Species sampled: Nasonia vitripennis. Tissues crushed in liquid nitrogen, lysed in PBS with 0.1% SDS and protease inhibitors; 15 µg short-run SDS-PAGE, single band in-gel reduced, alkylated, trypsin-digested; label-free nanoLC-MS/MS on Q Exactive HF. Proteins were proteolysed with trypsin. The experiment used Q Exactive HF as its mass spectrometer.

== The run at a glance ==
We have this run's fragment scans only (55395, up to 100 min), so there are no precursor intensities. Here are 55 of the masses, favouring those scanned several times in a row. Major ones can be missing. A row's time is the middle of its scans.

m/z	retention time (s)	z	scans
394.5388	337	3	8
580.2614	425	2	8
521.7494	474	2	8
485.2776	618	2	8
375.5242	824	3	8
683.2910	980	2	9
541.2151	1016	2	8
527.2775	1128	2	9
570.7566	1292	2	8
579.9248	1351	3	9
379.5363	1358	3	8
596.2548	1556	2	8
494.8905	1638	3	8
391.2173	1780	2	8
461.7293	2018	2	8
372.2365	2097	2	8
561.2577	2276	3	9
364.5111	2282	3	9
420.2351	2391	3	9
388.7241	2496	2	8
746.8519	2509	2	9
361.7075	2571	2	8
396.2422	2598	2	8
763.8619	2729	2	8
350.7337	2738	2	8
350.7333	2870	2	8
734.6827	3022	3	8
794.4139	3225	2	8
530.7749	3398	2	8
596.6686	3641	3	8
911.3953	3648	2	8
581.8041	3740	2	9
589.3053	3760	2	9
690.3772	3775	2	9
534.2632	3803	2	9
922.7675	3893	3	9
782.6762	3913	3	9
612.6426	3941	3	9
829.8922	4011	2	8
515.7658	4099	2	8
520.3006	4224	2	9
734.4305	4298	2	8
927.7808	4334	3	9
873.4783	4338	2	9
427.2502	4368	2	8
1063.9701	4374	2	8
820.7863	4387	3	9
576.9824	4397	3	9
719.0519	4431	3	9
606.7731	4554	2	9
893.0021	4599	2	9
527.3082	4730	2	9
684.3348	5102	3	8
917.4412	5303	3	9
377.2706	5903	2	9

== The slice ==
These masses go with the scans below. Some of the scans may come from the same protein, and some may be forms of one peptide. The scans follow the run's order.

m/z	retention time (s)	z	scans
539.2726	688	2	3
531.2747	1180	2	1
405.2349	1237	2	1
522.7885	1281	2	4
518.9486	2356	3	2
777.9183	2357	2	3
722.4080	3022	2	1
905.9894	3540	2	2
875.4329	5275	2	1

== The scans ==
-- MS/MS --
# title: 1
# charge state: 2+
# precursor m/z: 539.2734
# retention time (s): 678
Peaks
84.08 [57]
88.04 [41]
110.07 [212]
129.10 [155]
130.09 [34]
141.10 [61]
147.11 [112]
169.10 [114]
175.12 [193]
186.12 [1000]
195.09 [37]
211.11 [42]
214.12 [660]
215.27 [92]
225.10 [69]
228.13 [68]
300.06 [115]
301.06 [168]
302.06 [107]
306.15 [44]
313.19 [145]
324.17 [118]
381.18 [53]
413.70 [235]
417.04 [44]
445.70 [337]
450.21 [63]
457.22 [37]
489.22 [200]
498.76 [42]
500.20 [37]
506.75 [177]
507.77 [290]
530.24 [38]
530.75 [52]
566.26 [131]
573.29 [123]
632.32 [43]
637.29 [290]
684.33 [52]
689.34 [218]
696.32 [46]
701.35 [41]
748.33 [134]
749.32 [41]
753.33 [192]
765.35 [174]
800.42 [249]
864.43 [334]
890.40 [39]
Rank 1: NVVQAGQSM(ox)K
Posterior probability: 99%
Other candidates: none
Fragment annotation: 147.11 (y1); 381.18 (y3); 566.26 (y5); 637.29 (y6); 765.35 (y7); 864.43 (y8); 214.12 (b2); 313.19 (b3); 129.10 (y1-H2O); 130.09 (y1-NH3); 748.33 (y7-NH3); 800.42 (y8-CH4SO); 186.12 (a2); 530.75 (parent-NH3(2+)); 228.13 (internal-VQ); 84.08 (imm K-NH3)
Likely interfering peptide: VSHGM(ox)VGMSR [z=2] - 175.12 (y1); 324.17 (b3); 450.21 (y4); 696.32 (y6); 753.33 (y7); 890.40 (y8)

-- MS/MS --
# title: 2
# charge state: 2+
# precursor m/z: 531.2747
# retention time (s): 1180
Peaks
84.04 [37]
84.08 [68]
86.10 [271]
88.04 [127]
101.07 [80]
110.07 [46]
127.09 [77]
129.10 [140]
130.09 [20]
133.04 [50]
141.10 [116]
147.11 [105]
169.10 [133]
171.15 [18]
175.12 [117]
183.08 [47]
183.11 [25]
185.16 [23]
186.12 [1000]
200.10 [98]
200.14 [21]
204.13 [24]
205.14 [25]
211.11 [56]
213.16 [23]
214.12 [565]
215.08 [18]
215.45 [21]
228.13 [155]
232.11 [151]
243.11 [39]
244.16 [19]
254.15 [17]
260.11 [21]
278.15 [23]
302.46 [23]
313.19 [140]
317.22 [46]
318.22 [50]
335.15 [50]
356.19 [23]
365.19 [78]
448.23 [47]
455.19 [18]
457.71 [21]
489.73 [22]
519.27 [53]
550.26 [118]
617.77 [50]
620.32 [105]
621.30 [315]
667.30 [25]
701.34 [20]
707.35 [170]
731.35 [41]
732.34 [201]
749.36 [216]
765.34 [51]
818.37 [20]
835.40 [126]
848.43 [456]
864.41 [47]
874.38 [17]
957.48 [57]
Compared with scan 1, this peptide measures about 16.00 Da lighter. Shared peaks include scan 1's b2, b3 and y1. Moved by the same mass: scan 1's y3 to 365.19, y5 to 550.26, y6 to 621.30, y7 to 749.36, y8 to 848.43.
Rank 1: NVVQAGQSMK
Posterior probability: 99%
Other candidates: none
Fragment annotation: 147.11 (y1); 278.15 (y2); 365.19 (y3); 550.26 (y5); 621.30 (y6); 749.36 (y7); 848.43 (y8); 214.12 (b2); 313.19 (b3); 129.10 (y1-H2O); 130.09 (y1-NH3); 731.35 (y7-H2O); 732.34 (y7-NH3); 186.12 (a2); 200.10 (internal-QA); 84.04 (imm Q-NH3); 84.08 (imm K-NH3); 101.07 (imm Q)
Likely interfering peptide: INQSTAIC(cam)R [z=2] - 175.12 (y1); 228.13 (b2); 335.15 (y2); 356.19 (b3); 448.23 (y3); 519.27 (y4); 620.32 (y5); 707.35 (y6); 835.40 (y7)

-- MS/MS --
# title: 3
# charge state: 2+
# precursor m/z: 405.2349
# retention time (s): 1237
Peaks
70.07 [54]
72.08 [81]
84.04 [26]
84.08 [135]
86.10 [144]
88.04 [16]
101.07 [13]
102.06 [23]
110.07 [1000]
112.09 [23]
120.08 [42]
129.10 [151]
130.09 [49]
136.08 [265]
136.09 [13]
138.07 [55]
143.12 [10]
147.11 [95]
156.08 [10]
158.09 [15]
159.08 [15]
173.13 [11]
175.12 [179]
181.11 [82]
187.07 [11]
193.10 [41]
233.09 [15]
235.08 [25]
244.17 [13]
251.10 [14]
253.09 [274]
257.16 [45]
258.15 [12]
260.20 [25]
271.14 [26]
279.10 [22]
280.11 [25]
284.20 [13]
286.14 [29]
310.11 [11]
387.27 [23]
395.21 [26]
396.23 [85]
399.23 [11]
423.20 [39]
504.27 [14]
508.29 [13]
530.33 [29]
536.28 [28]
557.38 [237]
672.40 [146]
Rank 1: HDGLIVR
Posterior probability: 99%
Other candidates: none
Fragment annotation: 175.12 (y1); 387.27 (y3); 557.38 (y5); 672.40 (y6); 253.09 (b2); 310.11 (b3); 423.20 (b4); 536.28 (b5); 158.09 (y1-NH3); 257.16 (y2-NH3); 235.08 (b2-H2O); 395.21 (a4); 508.29 (a5); 396.23 (parent-H2O(2+)); 284.20 (internal-GLI); 286.14 (internal-DGL); 72.08 (imm V); 86.10 (imm L/I); 88.04 (imm D); 110.07 (imm H); 112.09 (imm R-NH3)

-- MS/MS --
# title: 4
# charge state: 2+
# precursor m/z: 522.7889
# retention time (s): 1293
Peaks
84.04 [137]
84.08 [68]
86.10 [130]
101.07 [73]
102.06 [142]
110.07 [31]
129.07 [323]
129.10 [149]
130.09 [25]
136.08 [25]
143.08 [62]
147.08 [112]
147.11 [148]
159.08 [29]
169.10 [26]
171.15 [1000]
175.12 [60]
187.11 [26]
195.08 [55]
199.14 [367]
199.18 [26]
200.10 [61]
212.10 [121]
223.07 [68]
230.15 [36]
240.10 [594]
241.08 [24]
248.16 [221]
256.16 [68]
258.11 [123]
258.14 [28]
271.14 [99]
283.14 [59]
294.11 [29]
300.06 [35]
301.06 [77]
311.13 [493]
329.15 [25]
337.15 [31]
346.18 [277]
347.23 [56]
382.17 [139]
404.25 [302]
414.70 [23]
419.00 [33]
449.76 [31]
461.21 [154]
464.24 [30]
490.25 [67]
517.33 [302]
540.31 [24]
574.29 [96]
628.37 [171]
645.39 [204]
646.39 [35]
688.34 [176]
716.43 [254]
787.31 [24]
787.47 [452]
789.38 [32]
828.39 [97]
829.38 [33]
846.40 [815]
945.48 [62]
Rank 1: EQAAQIGVTK
Posterior probability: 99%
Other candidates: none
Fragment annotation: 147.11 (y1); 248.16 (y2); 347.23 (y3); 404.25 (y4); 517.33 (y5); 645.39 (y6); 716.43 (y7); 787.47 (y8); 258.11 (b2); 329.15 (b3); 129.10 (y1-H2O); 130.09 (y1-NH3); 230.15 (y2-H2O); 628.37 (y6-NH3); 240.10 (b2-H2O); 311.13 (b3-H2O); 382.17 (b4-H2O); 102.06 (a1); 143.08 (internal-AA); 200.10 (internal-QA); 258.14 (internal-GVT); 271.14 (internal-QAA); 84.04 (imm E-H2O); 84.08 (imm K-NH3); 86.10 (imm L/I); 101.07 (imm Q)
Likely interfering peptide: VVGTNIDGNR [z=2] - 175.12 (y1); 199.14 (b2); 256.16 (b3); 346.18 (y3); 461.21 (y4); 574.29 (y5); 688.34 (y6); 846.40 (y8); 945.48 (y9)

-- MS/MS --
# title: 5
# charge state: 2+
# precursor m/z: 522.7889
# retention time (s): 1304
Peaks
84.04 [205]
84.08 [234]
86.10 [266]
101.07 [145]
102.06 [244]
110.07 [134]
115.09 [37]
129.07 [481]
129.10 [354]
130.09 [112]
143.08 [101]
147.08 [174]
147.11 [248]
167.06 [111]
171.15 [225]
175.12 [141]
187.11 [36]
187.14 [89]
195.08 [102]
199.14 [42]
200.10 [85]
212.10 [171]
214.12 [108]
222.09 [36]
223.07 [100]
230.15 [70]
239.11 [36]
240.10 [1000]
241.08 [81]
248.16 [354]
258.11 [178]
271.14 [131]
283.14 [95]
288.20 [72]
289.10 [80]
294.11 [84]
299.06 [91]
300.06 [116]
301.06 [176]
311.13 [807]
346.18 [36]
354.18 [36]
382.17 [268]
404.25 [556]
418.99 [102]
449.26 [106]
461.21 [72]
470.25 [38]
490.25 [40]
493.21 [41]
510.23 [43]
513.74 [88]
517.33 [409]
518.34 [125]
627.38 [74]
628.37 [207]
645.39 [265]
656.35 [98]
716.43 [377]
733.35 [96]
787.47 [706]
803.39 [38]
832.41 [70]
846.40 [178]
The same precursor as scan 4 and at about the same time. The peaks in common include scan 4's b2, y1, y2, y4, y5, y6, y7 and y8.
Rank 1: EQAAQIGVTK
Posterior probability: 99%
Other candidates: none
Fragment annotation: 147.11 (y1); 248.16 (y2); 404.25 (y4); 517.33 (y5); 645.39 (y6); 716.43 (y7); 787.47 (y8); 258.11 (b2); 129.10 (y1-H2O); 130.09 (y1-NH3); 230.15 (y2-H2O); 627.38 (y6-H2O); 628.37 (y6-NH3); 449.26 (y9-H2O(2+)); 240.10 (b2-H2O); 241.08 (b2-NH3); 311.13 (b3-H2O); 382.17 (b4-H2O); 510.23 (b5-H2O); 102.06 (a1); 115.09 (internal-AA-CO); 143.08 (internal-AA); 200.10 (internal-QA); 271.14 (internal-QAA); 84.04 (imm E-H2O); 84.08 (imm K-NH3); 86.10 (imm L/I); 101.07 (imm Q)

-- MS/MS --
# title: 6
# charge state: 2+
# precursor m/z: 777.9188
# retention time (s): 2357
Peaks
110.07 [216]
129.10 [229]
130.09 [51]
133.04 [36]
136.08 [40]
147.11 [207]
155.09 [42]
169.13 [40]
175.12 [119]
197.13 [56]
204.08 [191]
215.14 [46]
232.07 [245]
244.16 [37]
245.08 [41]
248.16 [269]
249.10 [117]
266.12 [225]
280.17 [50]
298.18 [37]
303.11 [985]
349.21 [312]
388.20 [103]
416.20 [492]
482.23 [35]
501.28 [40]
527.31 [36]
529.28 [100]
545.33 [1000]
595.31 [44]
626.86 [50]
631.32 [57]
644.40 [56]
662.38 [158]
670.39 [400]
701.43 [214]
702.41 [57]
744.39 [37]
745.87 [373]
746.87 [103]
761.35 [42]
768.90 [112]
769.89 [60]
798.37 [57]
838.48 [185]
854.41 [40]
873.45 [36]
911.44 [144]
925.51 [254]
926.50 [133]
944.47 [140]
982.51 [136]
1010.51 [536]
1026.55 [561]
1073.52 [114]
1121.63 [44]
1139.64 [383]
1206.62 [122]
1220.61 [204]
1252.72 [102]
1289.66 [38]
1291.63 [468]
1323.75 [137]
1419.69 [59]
Rank 1: C(cam)AALLTSHGVPVTTK
Posterior probability: 99%
Other candidates: none
Fragment annotation: 147.11 (y1); 248.16 (y2); 349.21 (y3); 545.33 (y5); 644.40 (y6); 838.48 (y8); 925.51 (y9); 1026.55 (y10); 1139.64 (y11); 1252.72 (y12); 626.86 (y12(2+)); 1323.75 (y13); 662.38 (y13(2+)); 232.07 (b2); 303.11 (b3); 416.20 (b4); 529.28 (b5); 854.41 (b8); 911.44 (b9); 1010.51 (b10); 1206.62 (b12); 129.10 (y1-H2O); 130.09 (y1-NH3); 527.31 (y5-H2O); 1121.63 (y11-H2O); 1289.66 (b13-H2O); 133.04 (a1); 204.08 (a2); 388.20 (a4); 501.28 (a5); 982.51 (a10); 169.13 (internal-VP-CO); 197.13 (internal-VP); 215.14 (internal-LT); 280.17 (internal-PVT-H2O); 298.18 (internal-PVT); 110.07 (imm H)
Likely interfering peptide: HQAFEAELAANAER [z=2] - 175.12 (y1); 266.12 (b2); 631.32 (y6); 744.39 (y7); 873.45 (y8); 944.47 (y9); 1073.52 (y10); 1291.63 (y12); 1419.69 (y13)

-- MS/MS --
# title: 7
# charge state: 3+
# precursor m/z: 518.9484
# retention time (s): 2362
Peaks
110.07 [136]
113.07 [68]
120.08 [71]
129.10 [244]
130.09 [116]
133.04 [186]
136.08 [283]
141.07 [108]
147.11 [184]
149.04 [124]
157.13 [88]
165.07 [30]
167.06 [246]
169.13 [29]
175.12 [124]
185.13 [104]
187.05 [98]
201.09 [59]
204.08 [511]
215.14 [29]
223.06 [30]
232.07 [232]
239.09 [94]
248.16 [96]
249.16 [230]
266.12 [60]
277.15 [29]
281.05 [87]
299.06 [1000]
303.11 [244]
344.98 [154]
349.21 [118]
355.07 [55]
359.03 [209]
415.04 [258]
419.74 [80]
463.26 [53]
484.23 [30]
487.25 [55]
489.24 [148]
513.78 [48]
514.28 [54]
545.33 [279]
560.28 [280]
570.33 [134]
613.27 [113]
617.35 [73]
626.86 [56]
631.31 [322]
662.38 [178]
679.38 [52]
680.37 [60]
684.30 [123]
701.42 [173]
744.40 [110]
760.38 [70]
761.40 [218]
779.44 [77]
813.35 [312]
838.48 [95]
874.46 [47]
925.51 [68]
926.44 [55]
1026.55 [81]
Same neutral mass as scan 6, at another charge and at about the same time. Recurring here: scan 6's y2, y3, y5, y8, y9, y10, y12(2+) and y13(2+).
Rank 1: C(cam)AALLTSHGVPVTTK
Posterior probability: 99%
Other candidates: none
Fragment annotation: 147.11 (y1); 248.16 (y2); 349.21 (y3); 545.33 (y5); 701.42 (y7); 838.48 (y8); 419.74 (y8(2+)); 925.51 (y9); 463.26 (y9(2+)); 1026.55 (y10); 513.78 (y10(2+)); 570.33 (y11(2+)); 626.86 (y12(2+)); 662.38 (y13(2+)); 232.07 (b2); 303.11 (b3); 129.10 (y1-H2O); 130.09 (y1-NH3); 133.04 (a1); 204.08 (a2); 110.07 (imm H); 514.28 (y10(2+)+i)
Likely interfering peptide: HQAFEAELAANAER [z=3] - 175.12 (y1); 266.12 (b2); 484.23 (b4); 489.24 (y4); 560.28 (y5); 613.27 (b5); 631.31 (y6); 744.40 (y7); 813.35 (b7)

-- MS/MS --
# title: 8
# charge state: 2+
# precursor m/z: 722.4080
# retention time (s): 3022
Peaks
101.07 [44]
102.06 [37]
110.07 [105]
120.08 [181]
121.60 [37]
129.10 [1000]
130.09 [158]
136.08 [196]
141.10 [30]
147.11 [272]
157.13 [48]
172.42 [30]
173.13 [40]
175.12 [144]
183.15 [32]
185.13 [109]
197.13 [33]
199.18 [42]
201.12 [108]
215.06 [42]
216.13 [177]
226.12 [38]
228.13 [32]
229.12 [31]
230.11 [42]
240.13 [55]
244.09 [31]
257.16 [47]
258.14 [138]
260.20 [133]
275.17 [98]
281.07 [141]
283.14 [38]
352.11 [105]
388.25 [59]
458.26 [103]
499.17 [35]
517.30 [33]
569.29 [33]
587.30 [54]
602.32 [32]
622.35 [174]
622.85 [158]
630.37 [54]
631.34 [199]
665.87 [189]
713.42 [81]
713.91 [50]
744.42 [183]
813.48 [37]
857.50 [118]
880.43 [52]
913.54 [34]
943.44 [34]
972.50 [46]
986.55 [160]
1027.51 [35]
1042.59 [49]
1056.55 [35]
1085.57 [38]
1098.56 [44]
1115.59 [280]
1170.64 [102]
Rank 1: LSKEELINELQK
Posterior probability: 99%
Other candidates: none
Fragment annotation: 147.11 (y1); 275.17 (y2); 388.25 (y3); 517.30 (y4); 631.34 (y5); 744.42 (y6); 857.50 (y7); 986.55 (y8); 1115.59 (y9); 622.35 (y10(2+)); 665.87 (y11(2+)); 201.12 (b2); 458.26 (b4); 587.30 (b5); 813.48 (b7); 1056.55 (b9); 129.10 (y1-H2O); 130.09 (y1-NH3); 257.16 (y2-H2O); 258.14 (y2-NH3); 1098.56 (y9-NH3); 569.29 (b5-H2O); 173.13 (a2); 216.13 (internal-SK); 228.13 (internal-IN); 244.09 (internal-NE); 101.07 (imm Q); 102.06 (imm E)

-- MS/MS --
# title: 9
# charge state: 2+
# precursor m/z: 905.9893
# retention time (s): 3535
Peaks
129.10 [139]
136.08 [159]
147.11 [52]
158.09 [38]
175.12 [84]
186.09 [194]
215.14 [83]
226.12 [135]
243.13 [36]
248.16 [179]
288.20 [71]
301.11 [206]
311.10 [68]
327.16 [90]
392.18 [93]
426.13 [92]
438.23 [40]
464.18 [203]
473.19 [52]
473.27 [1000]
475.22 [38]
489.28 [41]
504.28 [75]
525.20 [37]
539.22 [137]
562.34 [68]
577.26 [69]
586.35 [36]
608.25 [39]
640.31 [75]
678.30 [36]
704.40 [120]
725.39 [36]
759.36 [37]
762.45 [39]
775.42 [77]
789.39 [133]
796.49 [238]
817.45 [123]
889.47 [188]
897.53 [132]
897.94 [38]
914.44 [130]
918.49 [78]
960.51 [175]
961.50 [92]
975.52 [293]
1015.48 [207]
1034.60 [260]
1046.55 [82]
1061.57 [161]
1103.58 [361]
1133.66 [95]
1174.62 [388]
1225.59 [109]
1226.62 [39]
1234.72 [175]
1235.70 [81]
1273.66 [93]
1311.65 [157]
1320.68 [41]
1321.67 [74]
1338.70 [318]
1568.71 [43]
Rank 1: NADYITVHTPLIPQTK
Posterior probability: 99%
Other candidates: none
Fragment annotation: 147.11 (y1); 248.16 (y2); 473.27 (y4); 586.35 (y5); 796.49 (y7); 897.53 (y8); 1034.60 (y9); 1133.66 (y10); 1234.72 (y11); 186.09 (b2); 301.11 (b3); 464.18 (b4); 577.26 (b5); 678.30 (b6); 914.44 (b8); 1015.48 (b9); 1338.70 (b12); 129.10 (y1-H2O); 759.36 (b7-H2O); 1320.68 (b12-H2O); 1321.67 (b12-NH3); 158.09 (a2); 215.14 (internal-IT); 226.12 (internal-PQ); 327.16 (internal-PQT); 136.08 (imm Y)
Likely interfering peptide: IDYM(ox)VAGAGTGGTISGIGR [z=2] - 175.12 (y1); 392.18 (b3); 489.28 (y5); 539.22 (b4); 817.45 (y9); 975.52 (y11); 1046.55 (y12); 1103.58 (y13); 1174.62 (y14)

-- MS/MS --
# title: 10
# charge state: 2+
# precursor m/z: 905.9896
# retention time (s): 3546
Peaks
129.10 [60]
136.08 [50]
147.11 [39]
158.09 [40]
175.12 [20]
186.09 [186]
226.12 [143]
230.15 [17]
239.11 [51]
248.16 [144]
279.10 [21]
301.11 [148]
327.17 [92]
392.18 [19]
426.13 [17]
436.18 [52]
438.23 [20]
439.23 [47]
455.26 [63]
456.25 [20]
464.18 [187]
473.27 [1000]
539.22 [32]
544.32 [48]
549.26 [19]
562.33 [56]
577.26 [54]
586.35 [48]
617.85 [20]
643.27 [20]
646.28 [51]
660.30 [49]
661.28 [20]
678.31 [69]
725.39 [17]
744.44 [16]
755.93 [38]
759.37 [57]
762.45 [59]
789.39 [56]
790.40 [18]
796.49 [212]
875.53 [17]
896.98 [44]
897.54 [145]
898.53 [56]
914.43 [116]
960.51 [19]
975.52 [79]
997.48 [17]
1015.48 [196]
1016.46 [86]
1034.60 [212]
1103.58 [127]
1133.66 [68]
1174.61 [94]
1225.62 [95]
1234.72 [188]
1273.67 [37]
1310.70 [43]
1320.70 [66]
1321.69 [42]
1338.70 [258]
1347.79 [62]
Same precursor as scan 9 and at about the same time. Recurring here: scan 9's y2, y4, y5, y7, y8, y9, y10 and y11.
Rank 1: NADYITVHTPLIPQTK
Posterior probability: 99%
Other candidates: none
Fragment annotation: 147.11 (y1); 248.16 (y2); 473.27 (y4); 586.35 (y5); 796.49 (y7); 897.54 (y8); 1034.60 (y9); 1133.66 (y10); 1234.72 (y11); 617.85 (y11(2+)); 1347.79 (y12); 755.93 (y13(2+)); 186.09 (b2); 301.11 (b3); 464.18 (b4); 577.26 (b5); 678.31 (b6); 914.43 (b8); 1015.48 (b9); 1225.62 (b11); 1338.70 (b12); 129.10 (y1-H2O); 230.15 (y2-H2O); 455.26 (y4-H2O); 456.25 (y4-NH3); 660.30 (b6-H2O); 661.28 (b6-NH3); 759.37 (b7-H2O); 997.48 (b9-H2O); 1320.70 (b12-H2O); 1321.69 (b12-NH3); 158.09 (a2); 436.18 (a4); 549.26 (a5); 1310.70 (a12); 896.98 (parent-H2O(2+)); 226.12 (internal-PQ); 239.11 (internal-HT); 279.10 (internal-DY); 327.17 (internal-PQT); 439.23 (internal-TVHT); 136.08 (imm Y)
Likely interfering peptide: IDYM(ox)VAGAGTGGTISGIGR [z=2] - 175.12 (y1); 392.18 (b3); 539.22 (b4); 975.52 (y11); 1103.58 (y13); 1174.61 (y14)

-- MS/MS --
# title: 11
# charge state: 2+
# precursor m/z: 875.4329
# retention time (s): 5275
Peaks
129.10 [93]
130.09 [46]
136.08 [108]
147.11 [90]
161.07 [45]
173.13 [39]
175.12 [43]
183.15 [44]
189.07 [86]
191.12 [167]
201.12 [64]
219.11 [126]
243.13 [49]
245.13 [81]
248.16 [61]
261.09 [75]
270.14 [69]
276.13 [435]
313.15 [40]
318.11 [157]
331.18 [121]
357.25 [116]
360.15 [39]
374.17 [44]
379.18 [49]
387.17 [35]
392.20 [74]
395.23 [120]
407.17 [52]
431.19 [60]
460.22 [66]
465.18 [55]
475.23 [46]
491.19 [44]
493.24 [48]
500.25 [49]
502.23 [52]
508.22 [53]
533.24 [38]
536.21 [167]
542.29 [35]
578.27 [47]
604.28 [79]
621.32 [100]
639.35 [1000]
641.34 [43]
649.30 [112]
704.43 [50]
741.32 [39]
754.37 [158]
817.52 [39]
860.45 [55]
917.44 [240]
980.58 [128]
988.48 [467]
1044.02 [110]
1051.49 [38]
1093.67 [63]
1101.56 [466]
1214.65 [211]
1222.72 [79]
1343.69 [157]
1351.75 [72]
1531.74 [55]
Rank 1: AFGMEIIAYDPFFTK
Posterior probability: 99%
Other candidates: none
Fragment annotation: 147.11 (y1); 248.16 (y2); 395.23 (y3); 542.29 (y4); 639.35 (y5); 754.37 (y6); 917.44 (y7); 988.48 (y8); 1101.56 (y9); 1214.65 (y10); 1343.69 (y11); 1531.74 (y13); 219.11 (b2); 276.13 (b3); 407.17 (b4); 536.21 (b5); 649.30 (b6); 129.10 (y1-H2O); 130.09 (y1-NH3); 191.12 (a2); 379.18 (a4); 508.22 (a5); 161.07 (internal-GM-CO); 189.07 (internal-GM); 243.13 (internal-EI); 245.13 (internal-PF); 261.09 (internal-ME); 318.11 (internal-GME); 360.15 (internal-DPF); 374.17 (internal-MEI); 392.20 (internal-PFF); 431.19 (internal-GMEI); 465.18 (internal-FGME); 493.24 (internal-PFFT); 136.08 (imm Y)

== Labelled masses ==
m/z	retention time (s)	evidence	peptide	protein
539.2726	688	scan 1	NVVQAGQSM(ox)K	D-3-phosphoglycerate dehydrogenase (A0A7M7G255)
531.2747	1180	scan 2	NVVQAGQSMK	D-3-phosphoglycerate dehydrogenase (A0A7M7G255)
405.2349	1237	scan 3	HDGLIVR	D-3-phosphoglycerate dehydrogenase (A0A7M7G255)
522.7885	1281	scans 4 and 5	EQAAQIGVTK	D-3-phosphoglycerate dehydrogenase (A0A7M7G255)
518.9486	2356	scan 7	C(cam)AALLTSHGVPVTTK	D-3-phosphoglycerate dehydrogenase (A0A7M7G255)
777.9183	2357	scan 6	C(cam)AALLTSHGVPVTTK	D-3-phosphoglycerate dehydrogenase (A0A7M7G255)
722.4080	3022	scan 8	LSKEELINELQK	D-3-phosphoglycerate dehydrogenase (A0A7M7G255)
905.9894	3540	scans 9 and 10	NADYITVHTPLIPQTK	D-3-phosphoglycerate dehydrogenase (A0A7M7G255)
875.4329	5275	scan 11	AFGMEIIAYDPFFTK	D-3-phosphoglycerate dehydrogenase (A0A7M7G255)

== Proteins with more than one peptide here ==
- Scans 1, 2, 3, 4, 5, 6, 7, 8, 9, 10 and 11: 7 peptides of D-3-phosphoglycerate dehydrogenase (100116297, A0A7M7G255). These scans cover residues 18-32, 35-53, 119-128, 165-189 and 198-213 of its 511 residues.